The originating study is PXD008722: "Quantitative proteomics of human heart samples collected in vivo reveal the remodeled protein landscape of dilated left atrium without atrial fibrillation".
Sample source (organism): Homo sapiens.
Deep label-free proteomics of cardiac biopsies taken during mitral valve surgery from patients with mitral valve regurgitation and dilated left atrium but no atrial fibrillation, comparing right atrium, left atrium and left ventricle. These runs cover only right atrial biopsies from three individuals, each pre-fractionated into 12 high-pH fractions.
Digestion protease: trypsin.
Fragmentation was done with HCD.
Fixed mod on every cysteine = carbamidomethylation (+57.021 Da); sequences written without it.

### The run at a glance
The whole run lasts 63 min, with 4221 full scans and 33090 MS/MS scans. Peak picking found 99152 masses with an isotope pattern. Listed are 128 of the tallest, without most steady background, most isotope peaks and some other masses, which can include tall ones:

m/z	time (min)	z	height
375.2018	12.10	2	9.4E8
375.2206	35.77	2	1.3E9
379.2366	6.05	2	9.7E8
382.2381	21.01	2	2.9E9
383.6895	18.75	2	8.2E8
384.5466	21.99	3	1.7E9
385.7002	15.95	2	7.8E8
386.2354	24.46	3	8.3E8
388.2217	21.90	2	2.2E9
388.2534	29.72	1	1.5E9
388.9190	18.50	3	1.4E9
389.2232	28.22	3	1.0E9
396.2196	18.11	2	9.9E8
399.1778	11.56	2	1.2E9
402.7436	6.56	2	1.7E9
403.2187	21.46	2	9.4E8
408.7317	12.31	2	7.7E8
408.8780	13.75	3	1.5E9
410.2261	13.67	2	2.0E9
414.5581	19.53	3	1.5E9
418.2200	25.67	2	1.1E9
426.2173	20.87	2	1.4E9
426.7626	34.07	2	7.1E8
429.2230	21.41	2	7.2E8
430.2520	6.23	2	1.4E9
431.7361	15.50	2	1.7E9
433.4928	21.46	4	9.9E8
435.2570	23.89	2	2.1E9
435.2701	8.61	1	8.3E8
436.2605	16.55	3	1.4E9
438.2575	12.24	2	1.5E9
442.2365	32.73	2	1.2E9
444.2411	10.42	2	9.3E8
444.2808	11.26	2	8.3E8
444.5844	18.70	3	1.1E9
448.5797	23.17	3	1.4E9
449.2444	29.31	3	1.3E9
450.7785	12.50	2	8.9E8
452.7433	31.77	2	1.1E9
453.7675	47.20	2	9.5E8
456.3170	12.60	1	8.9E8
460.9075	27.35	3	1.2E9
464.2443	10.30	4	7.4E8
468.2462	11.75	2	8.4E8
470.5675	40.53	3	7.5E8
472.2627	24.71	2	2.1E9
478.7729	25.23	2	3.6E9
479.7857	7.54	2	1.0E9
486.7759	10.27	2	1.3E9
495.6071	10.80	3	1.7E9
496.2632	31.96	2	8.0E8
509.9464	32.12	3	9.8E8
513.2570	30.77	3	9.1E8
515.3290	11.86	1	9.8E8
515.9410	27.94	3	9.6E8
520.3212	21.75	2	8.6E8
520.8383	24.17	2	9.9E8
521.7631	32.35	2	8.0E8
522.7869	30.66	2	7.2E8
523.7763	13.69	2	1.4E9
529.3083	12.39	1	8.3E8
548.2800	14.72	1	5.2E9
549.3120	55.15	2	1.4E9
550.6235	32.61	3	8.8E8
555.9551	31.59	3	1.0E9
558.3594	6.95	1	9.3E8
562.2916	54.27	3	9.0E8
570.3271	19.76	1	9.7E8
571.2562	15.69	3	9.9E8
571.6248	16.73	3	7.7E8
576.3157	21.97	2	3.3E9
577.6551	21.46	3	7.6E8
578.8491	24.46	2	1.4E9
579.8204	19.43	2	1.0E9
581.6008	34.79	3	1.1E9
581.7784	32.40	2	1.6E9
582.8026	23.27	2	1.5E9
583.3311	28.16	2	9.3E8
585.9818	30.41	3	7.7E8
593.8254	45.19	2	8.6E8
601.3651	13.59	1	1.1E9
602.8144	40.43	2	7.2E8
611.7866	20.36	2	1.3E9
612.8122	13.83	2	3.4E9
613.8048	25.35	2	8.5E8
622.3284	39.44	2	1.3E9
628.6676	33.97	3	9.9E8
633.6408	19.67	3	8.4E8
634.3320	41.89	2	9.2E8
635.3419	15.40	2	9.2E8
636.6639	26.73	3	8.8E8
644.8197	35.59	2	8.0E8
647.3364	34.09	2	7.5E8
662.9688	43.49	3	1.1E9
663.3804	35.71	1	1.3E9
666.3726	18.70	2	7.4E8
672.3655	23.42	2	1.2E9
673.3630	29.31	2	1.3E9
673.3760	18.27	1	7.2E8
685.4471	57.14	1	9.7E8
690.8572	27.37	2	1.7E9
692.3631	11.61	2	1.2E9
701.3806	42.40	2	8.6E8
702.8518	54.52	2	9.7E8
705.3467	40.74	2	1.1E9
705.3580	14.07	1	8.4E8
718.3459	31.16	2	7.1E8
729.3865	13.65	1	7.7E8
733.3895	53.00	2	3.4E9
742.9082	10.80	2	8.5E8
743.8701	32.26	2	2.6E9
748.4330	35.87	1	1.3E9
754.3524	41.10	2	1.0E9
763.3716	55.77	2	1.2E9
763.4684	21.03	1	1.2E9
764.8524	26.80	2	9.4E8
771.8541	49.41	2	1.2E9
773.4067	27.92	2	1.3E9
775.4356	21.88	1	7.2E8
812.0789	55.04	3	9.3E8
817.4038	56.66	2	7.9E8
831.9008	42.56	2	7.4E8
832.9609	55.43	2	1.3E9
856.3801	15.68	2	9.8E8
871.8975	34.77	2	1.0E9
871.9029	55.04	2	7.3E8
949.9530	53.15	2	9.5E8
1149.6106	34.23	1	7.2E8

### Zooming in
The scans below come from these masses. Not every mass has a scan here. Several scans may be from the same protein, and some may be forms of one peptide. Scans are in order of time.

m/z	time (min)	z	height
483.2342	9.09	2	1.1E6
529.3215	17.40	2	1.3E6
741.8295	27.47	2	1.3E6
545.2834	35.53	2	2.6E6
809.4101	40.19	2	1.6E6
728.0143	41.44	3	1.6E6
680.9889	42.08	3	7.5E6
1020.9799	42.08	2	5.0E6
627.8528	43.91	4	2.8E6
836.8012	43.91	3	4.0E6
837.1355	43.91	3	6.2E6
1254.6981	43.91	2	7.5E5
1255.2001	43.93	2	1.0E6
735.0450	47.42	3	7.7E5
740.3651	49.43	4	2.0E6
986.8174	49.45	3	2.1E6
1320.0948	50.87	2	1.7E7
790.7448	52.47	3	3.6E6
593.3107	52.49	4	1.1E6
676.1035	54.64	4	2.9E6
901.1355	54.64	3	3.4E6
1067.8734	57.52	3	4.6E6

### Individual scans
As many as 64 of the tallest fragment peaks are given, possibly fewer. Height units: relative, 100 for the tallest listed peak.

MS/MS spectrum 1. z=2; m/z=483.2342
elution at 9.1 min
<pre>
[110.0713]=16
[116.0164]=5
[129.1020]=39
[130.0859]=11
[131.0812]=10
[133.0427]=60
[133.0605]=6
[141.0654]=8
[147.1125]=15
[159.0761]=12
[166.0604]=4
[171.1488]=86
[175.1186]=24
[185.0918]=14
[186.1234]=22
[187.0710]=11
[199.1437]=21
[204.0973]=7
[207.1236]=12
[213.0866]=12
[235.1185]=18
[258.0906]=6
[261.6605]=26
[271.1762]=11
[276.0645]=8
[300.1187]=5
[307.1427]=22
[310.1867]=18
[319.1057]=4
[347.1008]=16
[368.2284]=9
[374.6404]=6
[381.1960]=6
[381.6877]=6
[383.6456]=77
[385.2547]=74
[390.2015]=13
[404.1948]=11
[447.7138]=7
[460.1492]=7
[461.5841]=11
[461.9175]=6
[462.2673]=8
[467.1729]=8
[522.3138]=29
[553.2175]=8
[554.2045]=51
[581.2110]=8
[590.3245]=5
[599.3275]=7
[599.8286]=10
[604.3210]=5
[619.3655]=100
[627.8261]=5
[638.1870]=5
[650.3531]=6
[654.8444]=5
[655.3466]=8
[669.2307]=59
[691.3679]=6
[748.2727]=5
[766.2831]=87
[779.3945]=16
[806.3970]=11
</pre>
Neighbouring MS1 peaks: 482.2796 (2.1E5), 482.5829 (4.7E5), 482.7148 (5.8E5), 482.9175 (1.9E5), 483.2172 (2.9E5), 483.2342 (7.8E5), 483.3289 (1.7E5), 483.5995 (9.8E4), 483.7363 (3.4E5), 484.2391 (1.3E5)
Possible identities:
  ADCPHPIR, high, 99%
Peak assignments: {"imm H": 110.0713, "imm C(cam)": 133.0427, "a2": 159.0761, "y1": 175.1186, "b2": 187.0710, "y4++": 261.6605, "y2-NH3": 271.1762, "y5++": 310.1867, "a3": 319.1057, "b3": 347.1008, "y3-NH3": 368.2284, "y6-NH3++": 381.6877, "y3": 385.2547, "y6++": 390.2015, "y7++": 447.7138, "y4": 522.3138, "a5": 553.2175, "b5": 581.2110, "y5": 619.3655, "y6": 779.3945}
Looks chimeric with: VVPDSCCK, 2+, precursor 482.71. Ions: y1 147.1125, b2 199.1437, y2 307.1427, y3 467.1729, y4 554.2045, y5 669.2307, y6 766.2831

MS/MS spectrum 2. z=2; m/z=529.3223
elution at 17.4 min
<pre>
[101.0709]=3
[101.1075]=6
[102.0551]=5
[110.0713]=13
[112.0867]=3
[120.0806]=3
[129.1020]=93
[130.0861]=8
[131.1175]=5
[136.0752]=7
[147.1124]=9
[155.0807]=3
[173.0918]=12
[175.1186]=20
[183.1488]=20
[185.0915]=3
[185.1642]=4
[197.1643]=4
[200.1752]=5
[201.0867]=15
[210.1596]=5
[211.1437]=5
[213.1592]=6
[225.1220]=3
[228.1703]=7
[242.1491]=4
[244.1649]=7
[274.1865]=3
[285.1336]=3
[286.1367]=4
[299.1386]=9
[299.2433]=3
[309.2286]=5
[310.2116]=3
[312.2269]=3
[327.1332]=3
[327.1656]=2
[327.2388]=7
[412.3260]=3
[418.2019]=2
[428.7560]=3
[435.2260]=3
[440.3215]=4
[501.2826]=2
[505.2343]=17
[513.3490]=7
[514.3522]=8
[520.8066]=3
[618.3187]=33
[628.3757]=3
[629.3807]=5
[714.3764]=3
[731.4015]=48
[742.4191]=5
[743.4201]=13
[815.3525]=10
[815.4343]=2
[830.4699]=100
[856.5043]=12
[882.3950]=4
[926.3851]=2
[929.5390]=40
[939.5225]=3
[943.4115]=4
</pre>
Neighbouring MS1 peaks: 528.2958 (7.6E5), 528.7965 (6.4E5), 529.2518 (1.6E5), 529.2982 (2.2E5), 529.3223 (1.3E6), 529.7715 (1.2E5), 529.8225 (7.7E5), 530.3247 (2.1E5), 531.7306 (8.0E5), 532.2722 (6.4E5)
Possible identities:
  KVVILSQDR, high, 99%
Peak assignments: {"imm Q": 101.0709, "a1": 101.1075, "imm R-NH3": 112.0867, "y1": 175.1186, "VI-CO internal": 185.1642, "a2": 200.1752, "b2-H2O": 210.1596, "b2-NH3": 211.1437, "VI internal": 213.1592, "b2": 228.1703, "a3": 299.2433, "b3-H2O": 309.2286, "b3-NH3": 310.2116, "VVI internal": 312.2269, "b3": 327.2388, "a4": 412.3260, "y3": 418.2019, "b4": 440.3215, "y4": 505.2343, "prec-NH3++": 520.8066, "y5": 618.3187, "y6-NH3": 714.3764, "y6": 731.4015, "y7": 830.4699, "y8": 929.5390}

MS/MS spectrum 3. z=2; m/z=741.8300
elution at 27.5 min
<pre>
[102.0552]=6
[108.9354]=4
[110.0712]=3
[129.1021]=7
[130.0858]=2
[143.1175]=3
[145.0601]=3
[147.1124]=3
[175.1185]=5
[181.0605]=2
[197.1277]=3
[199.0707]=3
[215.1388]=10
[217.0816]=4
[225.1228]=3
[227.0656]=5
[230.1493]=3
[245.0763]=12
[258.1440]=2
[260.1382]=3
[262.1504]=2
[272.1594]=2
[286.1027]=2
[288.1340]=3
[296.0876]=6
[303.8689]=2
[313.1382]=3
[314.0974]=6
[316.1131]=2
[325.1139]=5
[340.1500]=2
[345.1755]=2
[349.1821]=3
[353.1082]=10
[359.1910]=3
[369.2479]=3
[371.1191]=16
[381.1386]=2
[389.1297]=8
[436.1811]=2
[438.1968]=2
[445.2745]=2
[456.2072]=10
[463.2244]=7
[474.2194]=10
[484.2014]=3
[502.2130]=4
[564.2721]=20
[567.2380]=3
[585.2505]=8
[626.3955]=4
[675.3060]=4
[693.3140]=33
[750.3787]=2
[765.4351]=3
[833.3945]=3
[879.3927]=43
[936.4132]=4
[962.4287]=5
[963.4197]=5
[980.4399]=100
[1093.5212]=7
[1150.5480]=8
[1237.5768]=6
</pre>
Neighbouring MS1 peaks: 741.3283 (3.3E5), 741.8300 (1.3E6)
Possible identities:
  EDSGITWETNSSR via the M+1 peak, high, 99%
Peak assignments: {"a1": 102.0552, "SG internal": 145.0601, "y1": 175.1185, "IT-H2O internal": 197.1277, "IT internal": 215.1388, "a2": 217.0816, "b2-H2O": 227.0656, "b2": 245.0763, "SGI internal": 258.1440, "TW-CO internal": 260.1382, "y2": 262.1504, "GIT internal": 272.1594, "TW internal": 288.1340, "b3-H2O": 314.0974, "y3": 349.1821, "SGIT internal": 359.1910, "b4-H2O": 371.1191, "b4": 389.1297, "y4": 463.2244, "a5": 474.2194, "b5-H2O": 484.2014, "b5": 502.2130, "y5": 564.2721, "b6-H2O": 585.2505, "y6-H2O": 675.3060, "y6": 693.3140, "y7": 879.3927, "y8-H2O": 962.4287, "y8-NH3": 963.4197, "y8": 980.4399, "y9": 1093.5212, "y10": 1150.5480, "y11": 1237.5768}

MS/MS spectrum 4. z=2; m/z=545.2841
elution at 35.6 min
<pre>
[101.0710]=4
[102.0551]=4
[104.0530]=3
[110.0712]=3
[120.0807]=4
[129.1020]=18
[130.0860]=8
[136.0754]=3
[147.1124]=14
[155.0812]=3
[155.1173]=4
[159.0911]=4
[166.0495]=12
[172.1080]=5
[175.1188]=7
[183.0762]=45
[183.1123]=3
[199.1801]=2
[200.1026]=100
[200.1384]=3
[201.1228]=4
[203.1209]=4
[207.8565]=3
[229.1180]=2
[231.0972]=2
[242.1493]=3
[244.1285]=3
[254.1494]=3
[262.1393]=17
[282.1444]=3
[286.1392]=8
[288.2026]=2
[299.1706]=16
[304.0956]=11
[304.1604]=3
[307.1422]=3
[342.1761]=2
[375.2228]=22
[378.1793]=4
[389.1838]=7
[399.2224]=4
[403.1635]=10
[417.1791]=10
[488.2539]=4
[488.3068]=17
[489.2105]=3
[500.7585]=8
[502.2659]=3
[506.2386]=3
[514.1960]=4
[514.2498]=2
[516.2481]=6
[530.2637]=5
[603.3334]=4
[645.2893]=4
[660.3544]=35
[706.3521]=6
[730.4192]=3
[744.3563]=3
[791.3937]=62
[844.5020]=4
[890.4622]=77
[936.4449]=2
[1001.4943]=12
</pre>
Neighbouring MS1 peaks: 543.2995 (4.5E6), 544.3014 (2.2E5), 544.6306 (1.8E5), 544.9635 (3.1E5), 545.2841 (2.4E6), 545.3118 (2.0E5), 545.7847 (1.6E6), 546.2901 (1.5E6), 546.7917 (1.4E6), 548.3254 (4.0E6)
Possible identities:
  AQVMGDILDK, high, 99%
Peak assignments: {"imm Q": 101.0710, "imm M": 104.0530, "y1-H2O": 129.1020, "y1-NH3": 130.0860, "y1": 147.1124, "a2": 172.1080, "b2-NH3": 183.0762, "b2": 200.1026, "DI-CO internal": 201.1228, "DI internal": 229.1180, "y2-H2O": 244.1285, "y2": 262.1393, "b3-NH3": 282.1444, "GDI internal": 286.1392, "b3": 299.1706, "MGD internal": 304.0956, "y3": 375.2228, "GDIL internal": 399.2224, "VMGD internal": 403.1635, "MGDI internal": 417.1791, "y4": 488.3068, "y9-H2O++": 500.7585, "y5": 603.3334, "y6": 660.3544, "y7": 791.3937, "y8": 890.4622, "y9-NH3": 1001.4943}

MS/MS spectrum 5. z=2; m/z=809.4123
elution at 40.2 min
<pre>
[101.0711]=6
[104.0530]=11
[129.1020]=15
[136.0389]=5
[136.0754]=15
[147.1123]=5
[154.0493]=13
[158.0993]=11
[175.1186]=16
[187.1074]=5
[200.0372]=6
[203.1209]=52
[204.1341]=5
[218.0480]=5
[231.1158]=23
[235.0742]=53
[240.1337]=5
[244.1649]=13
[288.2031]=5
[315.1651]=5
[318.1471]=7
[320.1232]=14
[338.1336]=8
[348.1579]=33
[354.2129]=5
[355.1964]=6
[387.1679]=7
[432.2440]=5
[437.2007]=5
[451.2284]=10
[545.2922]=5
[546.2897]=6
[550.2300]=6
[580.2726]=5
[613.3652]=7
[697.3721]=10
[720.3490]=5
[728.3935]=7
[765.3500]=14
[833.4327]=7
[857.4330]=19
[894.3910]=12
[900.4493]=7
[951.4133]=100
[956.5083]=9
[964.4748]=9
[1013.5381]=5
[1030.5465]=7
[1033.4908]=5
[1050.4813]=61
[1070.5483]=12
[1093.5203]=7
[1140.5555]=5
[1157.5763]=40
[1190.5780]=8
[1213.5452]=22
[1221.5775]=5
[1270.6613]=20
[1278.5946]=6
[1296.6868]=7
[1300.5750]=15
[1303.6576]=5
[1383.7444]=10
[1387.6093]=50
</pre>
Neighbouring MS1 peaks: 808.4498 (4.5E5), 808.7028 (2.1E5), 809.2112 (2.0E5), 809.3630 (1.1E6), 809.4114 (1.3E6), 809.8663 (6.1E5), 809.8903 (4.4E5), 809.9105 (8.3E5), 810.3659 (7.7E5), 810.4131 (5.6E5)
Possible identities:
  SM(ox)ILSNVEDLQQPK, high, 99%
Peak assignments: {"imm Q": 101.0711, "imm M": 104.0530, "y1-H2O": 129.1020, "y1": 147.1123, "b2": 235.0742, "y2": 244.1649, "LSN internal": 315.1651, "b3": 348.1579, "y3-H2O": 354.2129, "y3-NH3": 355.1964, "y5": 613.3652, "y6": 728.3935, "y7": 857.4330, "y8": 956.5083, "y9": 1070.5483, "y10-NH3": 1140.5555, "y10": 1157.5763, "y11": 1270.6613, "y12": 1383.7444}
Looks chimeric with: MVSSYVGENAEFER, 2+, precursor 809.36. Ions: y1 175.1186, b2 231.1158, b3 318.1471, y3 451.2284, y4 580.2726, y6 765.3500, y7 894.3910, y8 951.4133, y9 1050.4813, y10 1213.5452, y11 1300.5750, y12 1387.6093

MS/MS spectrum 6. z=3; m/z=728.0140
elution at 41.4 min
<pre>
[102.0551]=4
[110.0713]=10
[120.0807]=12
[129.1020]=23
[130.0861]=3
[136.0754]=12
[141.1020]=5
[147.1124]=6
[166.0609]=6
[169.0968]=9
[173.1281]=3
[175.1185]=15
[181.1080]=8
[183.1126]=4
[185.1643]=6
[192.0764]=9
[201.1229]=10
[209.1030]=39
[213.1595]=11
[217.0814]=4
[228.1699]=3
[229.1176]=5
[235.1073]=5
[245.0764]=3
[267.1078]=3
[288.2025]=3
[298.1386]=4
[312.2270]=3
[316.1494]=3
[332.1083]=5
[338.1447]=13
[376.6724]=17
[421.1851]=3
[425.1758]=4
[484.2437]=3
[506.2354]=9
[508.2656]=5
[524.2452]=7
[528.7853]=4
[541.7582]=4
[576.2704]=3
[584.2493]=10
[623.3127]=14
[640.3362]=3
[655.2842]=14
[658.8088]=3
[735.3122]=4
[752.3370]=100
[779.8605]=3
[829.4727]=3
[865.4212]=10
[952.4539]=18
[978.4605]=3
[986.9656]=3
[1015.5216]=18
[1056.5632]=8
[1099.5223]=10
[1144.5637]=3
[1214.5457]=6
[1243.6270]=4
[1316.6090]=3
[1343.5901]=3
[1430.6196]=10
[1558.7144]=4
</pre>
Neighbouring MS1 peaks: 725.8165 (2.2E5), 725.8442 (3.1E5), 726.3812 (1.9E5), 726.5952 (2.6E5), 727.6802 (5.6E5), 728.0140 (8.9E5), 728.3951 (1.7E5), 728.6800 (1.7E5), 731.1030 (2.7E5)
Possible identities: unknown

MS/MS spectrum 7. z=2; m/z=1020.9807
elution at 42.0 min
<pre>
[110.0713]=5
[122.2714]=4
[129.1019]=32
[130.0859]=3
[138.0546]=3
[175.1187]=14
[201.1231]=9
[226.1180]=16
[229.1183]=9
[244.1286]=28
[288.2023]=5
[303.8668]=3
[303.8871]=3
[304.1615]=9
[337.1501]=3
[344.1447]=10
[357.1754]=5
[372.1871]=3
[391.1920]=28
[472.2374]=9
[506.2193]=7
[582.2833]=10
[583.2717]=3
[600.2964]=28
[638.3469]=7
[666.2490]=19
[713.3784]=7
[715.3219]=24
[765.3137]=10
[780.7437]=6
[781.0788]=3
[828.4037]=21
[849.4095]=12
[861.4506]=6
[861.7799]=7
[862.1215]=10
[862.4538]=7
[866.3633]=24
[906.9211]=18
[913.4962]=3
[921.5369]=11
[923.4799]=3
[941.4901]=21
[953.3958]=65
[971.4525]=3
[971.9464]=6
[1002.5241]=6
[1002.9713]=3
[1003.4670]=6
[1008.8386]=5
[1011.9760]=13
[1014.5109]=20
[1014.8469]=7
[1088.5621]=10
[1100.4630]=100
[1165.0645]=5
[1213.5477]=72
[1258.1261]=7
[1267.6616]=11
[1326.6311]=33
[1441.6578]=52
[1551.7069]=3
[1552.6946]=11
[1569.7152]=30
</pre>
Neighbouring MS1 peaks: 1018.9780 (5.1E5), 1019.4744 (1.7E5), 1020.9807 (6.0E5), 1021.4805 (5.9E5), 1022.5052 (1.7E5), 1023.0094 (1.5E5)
Possible identities:
  VEDKQDLLFSTVCDSER, high, 99%
Peak assignments: {"y1": 175.1187, "a2": 201.1231, "b2": 229.1183, "DK internal": 244.1286, "y2": 304.1615, "b3": 344.1447, "QDL internal": 357.1754, "DKQ internal": 372.1871, "y3": 391.1920, "b4": 472.2374, "y4": 506.2193, "b5-H2O": 582.2833, "b5-NH3": 583.2717, "b5": 600.2964, "y5": 666.2490, "b6": 715.3219, "y6": 765.3137, "b7": 828.4037, "y14++": 849.4095, "y7": 866.3633, "y15++": 906.9211, "a8": 913.4962, "b8-H2O": 923.4799, "b8": 941.4901, "y8": 953.3958, "prec-H2O++": 1011.9760, "b9": 1088.5621, "y9": 1100.4630, "y10": 1213.5477, "y11": 1326.6311, "y12": 1441.6578, "y13-H2O": 1551.7069, "y13-NH3": 1552.6946, "y13": 1569.7152}

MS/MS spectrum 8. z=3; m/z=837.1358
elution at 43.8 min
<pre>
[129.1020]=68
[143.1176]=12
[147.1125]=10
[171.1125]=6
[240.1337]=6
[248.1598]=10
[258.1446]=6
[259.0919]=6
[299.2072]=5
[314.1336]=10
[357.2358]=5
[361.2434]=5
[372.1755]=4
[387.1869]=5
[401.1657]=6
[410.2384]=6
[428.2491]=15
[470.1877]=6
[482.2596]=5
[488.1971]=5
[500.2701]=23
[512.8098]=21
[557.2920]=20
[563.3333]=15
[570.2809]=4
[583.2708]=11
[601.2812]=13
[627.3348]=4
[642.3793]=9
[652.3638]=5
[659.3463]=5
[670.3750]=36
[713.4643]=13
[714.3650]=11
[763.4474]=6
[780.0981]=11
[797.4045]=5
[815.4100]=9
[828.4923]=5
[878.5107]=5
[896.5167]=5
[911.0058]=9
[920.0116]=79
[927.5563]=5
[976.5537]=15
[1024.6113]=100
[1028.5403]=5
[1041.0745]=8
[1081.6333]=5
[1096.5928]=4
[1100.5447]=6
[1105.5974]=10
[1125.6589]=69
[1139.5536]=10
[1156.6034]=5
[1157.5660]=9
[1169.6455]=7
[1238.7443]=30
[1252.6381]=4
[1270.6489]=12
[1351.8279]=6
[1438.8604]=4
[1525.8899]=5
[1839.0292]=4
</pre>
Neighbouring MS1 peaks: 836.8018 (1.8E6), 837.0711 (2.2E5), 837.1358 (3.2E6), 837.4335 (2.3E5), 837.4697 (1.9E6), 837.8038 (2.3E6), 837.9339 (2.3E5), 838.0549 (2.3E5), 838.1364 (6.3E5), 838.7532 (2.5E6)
Possible identities:
  AVKEEIPTDSSLITPVDRPVLTK via the M+1 peak, high, 99%
Peak assignments: {"y1-H2O": 129.1020, "a2": 143.1176, "y1": 147.1125, "b2": 171.1125, "KE-H2O internal": 240.1337, "y2": 248.1598, "KE internal": 258.1446, "EE internal": 259.0919, "b3": 299.2072, "PTD internal": 314.1336, "y6++": 357.2358, "y3": 361.2434, "EEI internal": 372.1755, "KEE internal": 387.1869, "PTDS internal": 401.1657, "b4-H2O": 410.2384, "b4": 428.2491, "PTDSS internal": 488.1971, "KEEI internal": 500.2701, "y9++": 512.8098, "b5": 557.2920, "y10++": 563.3333, "b11-H2O++": 570.2809, "PTDSSL internal": 601.2812, "a6": 642.3793, "b6-H2O": 652.3638, "b6": 670.3750, "y6": 713.4643, "y14++": 763.4474, "y21+++": 780.0981, "y7": 828.4923, "y17-H2O++": 911.0058, "y17++": 920.0116, "y8": 927.5563, "y18++": 976.5537, "y9": 1024.6113, "y19++": 1041.0745, "y20-H2O++": 1096.5928, "y20++": 1105.5974, "y10": 1125.6589, "b11-H2O": 1139.5536, "b11": 1157.5660, "y21++": 1169.6455, "y11": 1238.7443, "b12-H2O": 1252.6381, "b12": 1270.6489, "y12": 1351.8279, "y13": 1438.8604, "y14": 1525.8899, "y17": 1839.0292}

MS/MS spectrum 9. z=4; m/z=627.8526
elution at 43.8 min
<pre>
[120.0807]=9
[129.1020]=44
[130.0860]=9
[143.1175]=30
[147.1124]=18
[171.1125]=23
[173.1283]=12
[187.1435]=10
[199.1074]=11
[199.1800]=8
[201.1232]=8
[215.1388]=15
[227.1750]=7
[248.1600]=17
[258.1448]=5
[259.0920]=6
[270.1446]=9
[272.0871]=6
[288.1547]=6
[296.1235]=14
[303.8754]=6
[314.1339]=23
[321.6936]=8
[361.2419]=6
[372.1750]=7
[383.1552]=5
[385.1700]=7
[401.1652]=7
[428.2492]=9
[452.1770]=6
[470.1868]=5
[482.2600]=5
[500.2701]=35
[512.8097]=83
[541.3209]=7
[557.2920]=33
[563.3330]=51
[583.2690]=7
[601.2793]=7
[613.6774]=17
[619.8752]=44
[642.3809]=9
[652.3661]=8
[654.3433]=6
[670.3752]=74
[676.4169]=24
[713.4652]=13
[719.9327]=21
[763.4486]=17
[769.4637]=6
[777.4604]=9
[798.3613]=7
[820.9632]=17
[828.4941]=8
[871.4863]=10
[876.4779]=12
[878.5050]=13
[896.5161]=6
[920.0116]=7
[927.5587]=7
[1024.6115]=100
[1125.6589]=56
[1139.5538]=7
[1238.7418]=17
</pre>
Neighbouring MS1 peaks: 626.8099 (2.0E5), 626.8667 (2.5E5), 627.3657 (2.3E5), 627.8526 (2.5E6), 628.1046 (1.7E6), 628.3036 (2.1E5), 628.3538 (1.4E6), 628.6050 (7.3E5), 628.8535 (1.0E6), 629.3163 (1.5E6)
Possible identities:
  AVKEEIPTDSSLITPVDRPVLTK, high, 99%
Peak assignments: {"y1-H2O": 129.1020, "y1-NH3": 130.0860, "a2": 143.1175, "y1": 147.1124, "b2": 171.1125, "SL-CO internal": 173.1283, "IT-CO internal": 187.1435, "PT internal": 199.1074, "LI-CO internal": 199.1800, "SL internal": 201.1232, "IT internal": 215.1388, "LI internal": 227.1750, "y2": 248.1600, "KE internal": 258.1448, "EE internal": 259.0920, "b5-H2O++": 270.1446, "SSL internal": 288.1547, "PTD-H2O internal": 296.1235, "PTD internal": 314.1339, "y3": 361.2419, "EEI internal": 372.1750, "PTDS internal": 401.1652, "b4": 428.2492, "KEEI internal": 500.2701, "y9++": 512.8097, "b5": 557.2920, "y10++": 563.3330, "PTDSSL internal": 601.2793, "y17+++": 613.6774, "y11++": 619.8752, "a6": 642.3809, "b6-H2O": 652.3661, "b6": 670.3752, "y12++": 676.4169, "y6": 713.4652, "y13++": 719.9327, "y14++": 763.4486, "y15++": 820.9632, "y7": 828.4941, "y16++": 871.4863, "y17++": 920.0116, "y8": 927.5587, "y9": 1024.6115, "y10": 1125.6589, "b11-H2O": 1139.5538, "y11": 1238.7418}

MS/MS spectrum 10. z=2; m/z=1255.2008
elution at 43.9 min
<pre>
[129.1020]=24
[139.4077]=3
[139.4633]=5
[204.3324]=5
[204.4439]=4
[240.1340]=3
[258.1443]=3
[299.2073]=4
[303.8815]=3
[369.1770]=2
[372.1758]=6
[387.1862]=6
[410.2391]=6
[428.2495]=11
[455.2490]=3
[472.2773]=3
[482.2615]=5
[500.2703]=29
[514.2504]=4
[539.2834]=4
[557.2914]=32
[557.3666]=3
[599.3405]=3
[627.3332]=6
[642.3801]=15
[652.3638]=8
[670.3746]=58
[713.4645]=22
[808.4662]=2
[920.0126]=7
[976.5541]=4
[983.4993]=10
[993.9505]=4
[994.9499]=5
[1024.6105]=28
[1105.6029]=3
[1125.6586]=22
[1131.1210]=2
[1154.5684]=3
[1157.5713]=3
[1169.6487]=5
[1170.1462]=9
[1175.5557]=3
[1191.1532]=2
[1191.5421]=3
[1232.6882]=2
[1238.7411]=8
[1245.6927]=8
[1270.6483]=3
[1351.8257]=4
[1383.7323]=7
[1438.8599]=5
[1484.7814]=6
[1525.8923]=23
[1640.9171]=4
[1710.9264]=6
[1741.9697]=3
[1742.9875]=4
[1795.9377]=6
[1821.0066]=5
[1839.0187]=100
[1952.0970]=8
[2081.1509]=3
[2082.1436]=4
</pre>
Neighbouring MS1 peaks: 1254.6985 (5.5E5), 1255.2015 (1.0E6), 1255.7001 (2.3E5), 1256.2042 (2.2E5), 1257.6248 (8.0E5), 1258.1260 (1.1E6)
Possible identities:
  AVKEEIPTDSSLITPVDRPVLTK via the M+1 peak, high, 99%
Peak assignments: {"y1-H2O": 129.1020, "KE-H2O internal": 240.1340, "KE internal": 258.1443, "b3": 299.2073, "KEE-H2O internal": 369.1770, "EEI internal": 372.1758, "KEE internal": 387.1862, "b4-H2O": 410.2391, "b4": 428.2495, "KEEI internal": 500.2703, "b5-H2O": 539.2834, "b5": 557.2914, "y5": 557.3666, "a6": 642.3801, "b6-H2O": 652.3638, "b6": 670.3746, "y6": 713.4645, "y17++": 920.0126, "y18++": 976.5541, "b9": 983.4993, "y9": 1024.6105, "y20++": 1105.6029, "y10": 1125.6586, "b21++": 1131.1210, "b11": 1157.5713, "y21++": 1169.6487, "y21++ 13C": 1170.1462, "y11": 1238.7411, "prec-H2O++": 1245.6927, "b12": 1270.6483, "y12": 1351.8257, "b13": 1383.7323, "y13": 1438.8599, "b14": 1484.7814, "y14": 1525.8923, "y15": 1640.9171, "y16": 1741.9697, "y16 13C": 1742.9875, "b17": 1795.9377, "y17-H2O": 1821.0066, "y17": 1839.0187, "y18": 1952.0970, "y19": 2081.1509, "y19 13C": 2082.1436}

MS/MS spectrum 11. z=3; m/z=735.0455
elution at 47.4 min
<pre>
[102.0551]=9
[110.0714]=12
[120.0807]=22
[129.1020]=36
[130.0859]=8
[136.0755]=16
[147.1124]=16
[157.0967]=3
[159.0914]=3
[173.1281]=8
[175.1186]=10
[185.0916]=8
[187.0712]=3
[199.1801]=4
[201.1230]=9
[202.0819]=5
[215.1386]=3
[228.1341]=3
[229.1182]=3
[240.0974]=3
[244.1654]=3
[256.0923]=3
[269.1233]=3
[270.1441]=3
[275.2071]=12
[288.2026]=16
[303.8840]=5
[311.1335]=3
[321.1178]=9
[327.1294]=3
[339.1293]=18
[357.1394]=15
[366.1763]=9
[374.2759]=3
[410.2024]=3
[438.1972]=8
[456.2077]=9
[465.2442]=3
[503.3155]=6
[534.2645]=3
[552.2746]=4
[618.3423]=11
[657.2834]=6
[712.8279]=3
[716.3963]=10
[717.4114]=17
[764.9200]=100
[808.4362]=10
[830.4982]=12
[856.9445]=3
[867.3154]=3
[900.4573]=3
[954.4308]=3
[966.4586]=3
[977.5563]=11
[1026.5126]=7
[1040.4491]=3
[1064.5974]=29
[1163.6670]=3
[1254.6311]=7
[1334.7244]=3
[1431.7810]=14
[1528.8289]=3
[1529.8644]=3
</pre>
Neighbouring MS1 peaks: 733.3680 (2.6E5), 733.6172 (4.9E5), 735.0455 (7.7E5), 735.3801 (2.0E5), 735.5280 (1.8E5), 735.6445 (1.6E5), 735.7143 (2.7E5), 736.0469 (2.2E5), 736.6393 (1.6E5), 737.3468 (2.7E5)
Possible identities:
  EGSTVNSPPGNVSFIVDEVKK, high, 99%
Peak assignments: {"a1": 102.0551, "imm F": 120.0807, "y1-H2O": 129.1020, "y1-NH3": 130.0859, "y1": 147.1124, "SP-CO internal": 157.0967, "TV-CO internal": 173.1281, "SP internal": 185.0916, "b2": 187.0712, "TV internal": 201.1230, "NS internal": 202.0819, "EV internal": 229.1182, "b3-H2O": 256.0923, "PGN internal": 269.1233, "y2": 275.2071, "b4-H2O": 357.1394, "PPGN internal": 366.1763, "y3": 374.2759, "b5-H2O": 456.2077, "PPGNV internal": 465.2442, "y4": 503.3155, "PPGNVS internal": 552.2746, "y5": 618.3423, "b7-H2O": 657.2834, "y13++": 716.3963, "y6": 717.4114, "y14++": 764.9200, "y15++": 808.4362, "y7": 830.4982, "y16-NH3++": 856.9445, "y8": 977.5563, "b11": 1040.4491, "y9": 1064.5974, "y10": 1163.6670, "y12": 1334.7244, "y13": 1431.7810, "y14": 1528.8289}

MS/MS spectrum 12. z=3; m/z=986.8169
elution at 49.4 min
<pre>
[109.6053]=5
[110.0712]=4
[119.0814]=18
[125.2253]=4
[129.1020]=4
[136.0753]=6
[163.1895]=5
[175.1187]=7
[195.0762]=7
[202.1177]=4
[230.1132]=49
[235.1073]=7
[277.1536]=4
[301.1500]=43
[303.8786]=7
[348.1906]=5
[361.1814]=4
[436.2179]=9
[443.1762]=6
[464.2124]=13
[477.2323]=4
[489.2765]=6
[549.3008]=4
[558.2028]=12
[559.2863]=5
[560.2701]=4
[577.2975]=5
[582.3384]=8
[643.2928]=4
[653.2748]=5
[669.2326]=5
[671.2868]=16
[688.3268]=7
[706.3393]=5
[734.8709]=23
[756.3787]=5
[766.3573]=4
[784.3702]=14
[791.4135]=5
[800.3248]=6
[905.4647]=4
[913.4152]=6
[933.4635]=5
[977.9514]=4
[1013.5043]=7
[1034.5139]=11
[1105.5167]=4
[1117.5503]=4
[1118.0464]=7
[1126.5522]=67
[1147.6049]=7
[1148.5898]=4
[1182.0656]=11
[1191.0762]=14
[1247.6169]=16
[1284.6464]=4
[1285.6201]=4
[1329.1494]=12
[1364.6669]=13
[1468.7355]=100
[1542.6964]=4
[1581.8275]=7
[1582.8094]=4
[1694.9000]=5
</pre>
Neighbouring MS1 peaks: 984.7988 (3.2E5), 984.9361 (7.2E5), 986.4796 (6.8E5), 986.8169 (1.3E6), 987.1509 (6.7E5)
Possible identities:
  TQAYLEPESEDLIPSHLTSEVEKGER via the M+1 peak, high, 99%
Peak assignments: {"imm H": 110.0712, "imm Y": 136.0753, "y1": 175.1187, "a2": 202.1177, "b2": 230.1132, "AY internal": 235.1073, "YL internal": 277.1536, "b3": 301.1500, "AYL internal": 348.1906, "y3": 361.1814, "a4": 436.2179, "EPES internal": 443.1762, "b4": 464.2124, "AYLE internal": 477.2323, "y4": 489.2765, "a5": 549.3008, "PESED internal": 558.2028, "b5-H2O": 559.2863, "b5-NH3": 560.2701, "b5": 577.2975, "PESEDL internal": 671.2868, "b6-H2O": 688.3268, "b6": 706.3393, "y13++": 734.8709, "y14++": 791.4135, "y16++": 905.4647, "y8": 933.4635, "y18++": 1013.5043, "y9": 1034.5139, "y20-H2O++": 1117.5503, "y20-NH3++": 1118.0464, "y20++": 1126.5522, "y21-H2O++": 1182.0656, "y21++": 1191.0762, "y22++": 1247.6169, "y11": 1284.6464, "y23++": 1329.1494, "y24++": 1364.6669, "y13": 1468.7355, "y14": 1581.8275, "y15": 1694.9000}

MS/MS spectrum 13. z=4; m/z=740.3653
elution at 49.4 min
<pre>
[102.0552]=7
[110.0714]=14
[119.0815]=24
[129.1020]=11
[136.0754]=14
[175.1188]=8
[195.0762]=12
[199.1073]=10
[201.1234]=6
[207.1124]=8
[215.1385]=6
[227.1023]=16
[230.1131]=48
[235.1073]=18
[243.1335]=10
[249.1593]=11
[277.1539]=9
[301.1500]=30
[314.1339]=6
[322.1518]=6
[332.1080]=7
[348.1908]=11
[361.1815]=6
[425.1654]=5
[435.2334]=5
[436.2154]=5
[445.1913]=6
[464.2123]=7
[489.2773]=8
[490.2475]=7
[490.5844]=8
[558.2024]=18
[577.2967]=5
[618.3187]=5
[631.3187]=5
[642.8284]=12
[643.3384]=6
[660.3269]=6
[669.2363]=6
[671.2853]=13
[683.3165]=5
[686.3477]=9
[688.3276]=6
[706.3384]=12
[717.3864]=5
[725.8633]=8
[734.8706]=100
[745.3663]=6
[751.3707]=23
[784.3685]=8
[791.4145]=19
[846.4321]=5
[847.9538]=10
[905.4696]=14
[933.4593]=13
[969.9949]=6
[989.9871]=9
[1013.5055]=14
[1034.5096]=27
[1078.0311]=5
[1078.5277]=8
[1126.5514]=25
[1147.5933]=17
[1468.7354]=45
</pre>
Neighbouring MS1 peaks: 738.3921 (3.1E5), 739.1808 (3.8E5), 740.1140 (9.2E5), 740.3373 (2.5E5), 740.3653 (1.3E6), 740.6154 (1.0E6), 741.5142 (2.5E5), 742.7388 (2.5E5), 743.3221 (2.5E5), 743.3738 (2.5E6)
Possible identities:
  TQAYLEPESEDLIPSHLTSEVEKGER via the M+1 peak, high, 99%
Peak assignments: {"imm E": 102.0552, "imm H": 110.0714, "imm Y": 136.0754, "y1": 175.1188, "EP-CO internal": 199.1073, "AY-CO internal": 207.1124, "LT internal": 215.1385, "EP internal": 227.1023, "b2": 230.1131, "AY internal": 235.1073, "LE internal": 243.1335, "YL-CO internal": 249.1593, "YL internal": 277.1539, "b3": 301.1500, "PES internal": 314.1339, "PSH internal": 322.1518, "SED internal": 332.1080, "AYL internal": 348.1908, "y3": 361.1815, "IPSH internal": 435.2334, "a4": 436.2154, "SEDL internal": 445.1913, "b4": 464.2123, "y4": 489.2773, "y13+++": 490.2475, "y13+++ 13C": 490.5844, "PESED internal": 558.2024, "b5": 577.2967, "y5": 618.3187, "y11++": 642.8284, "PESEDL internal": 671.2853, "y12++": 686.3477, "b6-H2O": 688.3276, "b6": 706.3384, "y6": 717.3864, "y13-H2O++": 725.8633, "y13++": 734.8706, "y20+++": 751.3707, "y14++": 791.4145, "y7": 846.4321, "y15++": 847.9538, "y16++": 905.4696, "y8": 933.4593, "y17++": 969.9949, "y18++": 1013.5055, "y9": 1034.5096, "y19++": 1078.0311, "y19++ 13C": 1078.5277, "y20++": 1126.5514, "y10": 1147.5933, "y13": 1468.7354}

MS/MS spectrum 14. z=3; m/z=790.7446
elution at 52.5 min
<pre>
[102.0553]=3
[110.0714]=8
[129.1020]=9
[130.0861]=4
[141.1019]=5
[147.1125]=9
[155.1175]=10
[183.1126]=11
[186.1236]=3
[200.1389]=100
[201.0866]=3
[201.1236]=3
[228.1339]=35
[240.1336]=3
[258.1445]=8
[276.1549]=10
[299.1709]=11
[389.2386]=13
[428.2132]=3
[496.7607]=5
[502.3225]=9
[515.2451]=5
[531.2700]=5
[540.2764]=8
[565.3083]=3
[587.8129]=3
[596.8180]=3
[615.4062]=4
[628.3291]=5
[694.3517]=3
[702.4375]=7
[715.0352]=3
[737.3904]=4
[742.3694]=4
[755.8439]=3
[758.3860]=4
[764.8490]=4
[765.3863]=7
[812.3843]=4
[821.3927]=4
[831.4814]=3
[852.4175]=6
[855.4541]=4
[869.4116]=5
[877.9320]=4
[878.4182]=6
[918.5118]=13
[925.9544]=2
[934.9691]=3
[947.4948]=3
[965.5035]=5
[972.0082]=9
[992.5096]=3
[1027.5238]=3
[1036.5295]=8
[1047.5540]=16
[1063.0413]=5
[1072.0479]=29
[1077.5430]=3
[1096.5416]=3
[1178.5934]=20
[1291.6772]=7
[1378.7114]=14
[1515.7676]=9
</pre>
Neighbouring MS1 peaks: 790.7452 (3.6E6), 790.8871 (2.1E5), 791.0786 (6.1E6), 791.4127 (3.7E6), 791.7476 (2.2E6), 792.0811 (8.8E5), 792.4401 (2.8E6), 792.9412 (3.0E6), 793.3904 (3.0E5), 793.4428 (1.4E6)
Possible identities:
  NIAEGKEIHSLMESESLLLEK, high, 99%
Peak assignments: {"imm E": 102.0553, "imm H": 110.0714, "y1-H2O": 129.1020, "y1-NH3": 130.0861, "y1": 147.1125, "SL-H2O internal": 183.1126, "GK internal": 186.1236, "a2": 200.1389, "AE internal": 201.0866, "SL internal": 201.1236, "b2": 228.1339, "y2-H2O": 258.1445, "y2": 276.1549, "b3": 299.1709, "y3": 389.2386, "b4": 428.2132, "b9++": 496.7607, "y4": 502.3225, "b10-H2O++": 531.2700, "b10++": 540.2764, "b11-H2O++": 587.8129, "b11++": 596.8180, "y5": 615.4062, "y6": 702.4375, "y19+++": 715.0352, "b7": 742.3694, "y13++": 758.3860, "y7": 831.4814, "b8": 855.4541, "b16-H2O++": 869.4116, "b16++": 878.4182, "y8": 918.5118, "b17-H2O++": 925.9544, "y17++": 972.0082, "b9": 992.5096, "y18-H2O++": 1027.5238, "y18++": 1036.5295, "y9": 1047.5540, "y19-H2O++": 1063.0413, "y19++": 1072.0479, "y10": 1178.5934, "y11": 1291.6772, "y12": 1378.7114, "y13": 1515.7676}

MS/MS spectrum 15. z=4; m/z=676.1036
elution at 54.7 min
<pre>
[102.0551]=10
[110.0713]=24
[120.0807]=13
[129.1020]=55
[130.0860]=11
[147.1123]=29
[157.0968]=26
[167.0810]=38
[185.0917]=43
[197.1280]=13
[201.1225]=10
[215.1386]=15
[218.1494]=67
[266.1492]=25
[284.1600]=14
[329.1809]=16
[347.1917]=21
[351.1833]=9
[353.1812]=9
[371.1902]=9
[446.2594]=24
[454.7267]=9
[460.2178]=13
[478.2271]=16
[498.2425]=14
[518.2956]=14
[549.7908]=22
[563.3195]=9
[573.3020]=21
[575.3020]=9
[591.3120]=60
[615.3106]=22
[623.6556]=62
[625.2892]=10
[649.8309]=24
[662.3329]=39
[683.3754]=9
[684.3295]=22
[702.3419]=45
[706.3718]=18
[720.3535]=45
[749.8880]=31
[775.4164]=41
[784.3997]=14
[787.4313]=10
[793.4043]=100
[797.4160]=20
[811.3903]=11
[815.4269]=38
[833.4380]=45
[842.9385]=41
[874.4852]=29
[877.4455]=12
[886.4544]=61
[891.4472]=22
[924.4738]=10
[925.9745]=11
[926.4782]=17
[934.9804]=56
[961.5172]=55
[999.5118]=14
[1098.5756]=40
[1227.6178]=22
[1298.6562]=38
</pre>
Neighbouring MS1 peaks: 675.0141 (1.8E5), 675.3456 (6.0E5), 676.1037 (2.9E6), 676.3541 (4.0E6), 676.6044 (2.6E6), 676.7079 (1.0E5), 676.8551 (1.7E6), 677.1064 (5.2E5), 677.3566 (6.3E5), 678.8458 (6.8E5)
Possible identities:
  EIKFDSLPSVSSIAEHSVLSEVEAK, high, 99%
Peak assignments: {"a1": 102.0551, "imm H": 110.0713, "imm F": 120.0807, "y1-H2O": 129.1020, "y1-NH3": 130.0860, "y1": 147.1123, "PS-CO internal": 157.0968, "PS-H2O internal": 167.0810, "PS internal": 185.0917, "y2-NH3": 201.1225, "a2": 215.1386, "y2": 218.1494, "PSV-H2O internal": 266.1492, "PSV internal": 284.1600, "y3-H2O": 329.1809, "y3": 347.1917, "PSVS internal": 371.1902, "y4": 446.2594, "KFDS internal": 478.2271, "b4": 518.2956, "y10++": 549.7908, "y5": 575.3020, "b5-H2O": 615.3106, "y18+++": 623.6556, "y12++": 649.8309, "y6": 662.3329, "b6-H2O": 702.3419, "y13++": 706.3718, "b6": 720.3535, "y14++": 749.8880, "y7": 775.4164, "y15-H2O++": 784.3997, "y15++": 793.4043, "b7-H2O": 815.4269, "b7": 833.4380, "y16++": 842.9385, "y8": 874.4852, "y17-H2O++": 877.4455, "y17++": 886.4544, "y18-H2O++": 925.9745, "y18-H2O++ 13C": 926.4782, "y18++": 934.9804, "y9": 961.5172, "b9-H2O": 999.5118, "y10": 1098.5756, "y11": 1227.6178, "y12": 1298.6562}

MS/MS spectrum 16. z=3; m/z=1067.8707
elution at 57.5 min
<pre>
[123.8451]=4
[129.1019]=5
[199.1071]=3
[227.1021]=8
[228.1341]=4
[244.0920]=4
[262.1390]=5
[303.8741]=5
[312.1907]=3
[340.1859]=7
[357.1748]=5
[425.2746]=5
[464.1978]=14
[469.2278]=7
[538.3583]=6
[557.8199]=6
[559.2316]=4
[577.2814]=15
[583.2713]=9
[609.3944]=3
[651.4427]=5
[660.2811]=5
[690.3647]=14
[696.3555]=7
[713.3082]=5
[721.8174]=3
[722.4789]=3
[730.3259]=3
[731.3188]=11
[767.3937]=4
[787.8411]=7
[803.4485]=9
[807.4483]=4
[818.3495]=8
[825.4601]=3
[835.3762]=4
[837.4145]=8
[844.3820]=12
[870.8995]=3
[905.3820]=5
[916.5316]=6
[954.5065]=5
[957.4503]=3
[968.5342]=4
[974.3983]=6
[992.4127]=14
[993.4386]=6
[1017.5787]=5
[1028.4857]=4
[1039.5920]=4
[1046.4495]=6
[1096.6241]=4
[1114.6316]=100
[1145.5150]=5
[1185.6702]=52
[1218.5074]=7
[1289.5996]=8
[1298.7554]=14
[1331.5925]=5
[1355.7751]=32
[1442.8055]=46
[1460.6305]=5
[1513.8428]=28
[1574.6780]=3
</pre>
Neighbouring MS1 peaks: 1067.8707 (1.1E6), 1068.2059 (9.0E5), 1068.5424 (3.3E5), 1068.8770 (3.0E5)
Possible identities:
  GKDEETASSSPELENLASGLAPTLLLLSDDK via the M+1 peak, high, 99%
Peak assignments: {"y1-H2O": 129.1019, "PT internal": 199.1071, "PE internal": 227.1021, "NL internal": 228.1341, "EN internal": 244.0920, "y2": 262.1390, "PTL internal": 312.1907, "PEL internal": 340.1859, "LEN internal": 357.1748, "PTLL internal": 425.2746, "y4": 464.1978, "PELE internal": 469.2278, "PTLLL internal": 538.3583, "y10++": 557.8199, "b5": 559.2316, "y5": 577.2814, "PELEN internal": 583.2713, "PTLLLL internal": 651.4427, "b6": 660.2811, "y6": 690.3647, "PELENL internal": 696.3555, "b7-H2O": 713.3082, "b14-H2O++": 721.8174, "b7": 731.3188, "b15++": 787.8411, "y7": 803.4485, "b8": 818.3495, "b16-H2O++": 835.3762, "b16++": 844.3820, "b17-H2O++": 870.8995, "b9": 905.3820, "y8": 916.5316, "b10-H2O": 974.3983, "b10": 992.4127, "y9": 1017.5787, "y10-H2O": 1096.6241, "y10": 1114.6316, "y11": 1185.6702, "b12": 1218.5074, "y12": 1298.7554, "b13": 1331.5925, "y13": 1355.7751, "y14": 1442.8055, "b14": 1460.6305, "y15": 1513.8428, "b15": 1574.6780}

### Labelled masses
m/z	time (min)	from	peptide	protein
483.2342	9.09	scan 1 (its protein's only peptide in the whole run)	ADCPHPIR	TRAPPC11 (rests on one peptide)
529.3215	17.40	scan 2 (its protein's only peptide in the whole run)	KVVILSQDR	UCK1 (rests on one peptide)
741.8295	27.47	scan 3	EDSGITWETNSSR via the M+1 peak	CMYA5
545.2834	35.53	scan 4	AQVMGDILDK	CMYA5
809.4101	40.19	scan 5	SM(ox)ILSNVEDLQQPK	CMYA5
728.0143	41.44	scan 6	unknown	-
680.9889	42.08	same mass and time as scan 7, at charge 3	VEDKQDLLFSTVCDSER	CMYA5
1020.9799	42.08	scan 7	VEDKQDLLFSTVCDSER	CMYA5
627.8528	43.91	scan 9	AVKEEIPTDSSLITPVDRPVLTK	CMYA5
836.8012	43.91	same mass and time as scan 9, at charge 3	AVKEEIPTDSSLITPVDRPVLTK	CMYA5
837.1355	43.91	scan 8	AVKEEIPTDSSLITPVDRPVLTK via the M+1 peak	CMYA5
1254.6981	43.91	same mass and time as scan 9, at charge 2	AVKEEIPTDSSLITPVDRPVLTK	CMYA5
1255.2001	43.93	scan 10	AVKEEIPTDSSLITPVDRPVLTK via the M+1 peak	CMYA5
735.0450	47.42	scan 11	EGSTVNSPPGNVSFIVDEVKK	CMYA5
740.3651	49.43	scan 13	TQAYLEPESEDLIPSHLTSEVEKGER via the M+1 peak	CMYA5
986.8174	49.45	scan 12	TQAYLEPESEDLIPSHLTSEVEKGER via the M+1 peak	CMYA5
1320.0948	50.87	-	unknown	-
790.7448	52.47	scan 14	NIAEGKEIHSLMESESLLLEK	CMYA5
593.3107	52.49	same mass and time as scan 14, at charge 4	NIAEGKEIHSLMESESLLLEK	CMYA5
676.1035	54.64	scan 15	EIKFDSLPSVSSIAEHSVLSEVEAK	CMYA5
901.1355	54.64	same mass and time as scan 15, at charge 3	EIKFDSLPSVSSIAEHSVLSEVEAK	CMYA5
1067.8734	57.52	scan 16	GKDEETASSSPELENLASGLAPTLLLLSDDK via the M+1 peak	CMYA5

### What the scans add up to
- Scans 3, 4, 5, 7, 8, 9, 10, 11, 12, 13, 14, 15 and 16: 10 peptides of Cardiomyopathy-associated protein 5 (CMYA5, Q8N3K9). These scans cover residues 79-91, 110-130, 1115-1140, 1368-1390, 1442-1466, 1491-1507, 1561-1591, 1780-1789, 2003-2023 and 2266-2279 of its 4069 residues.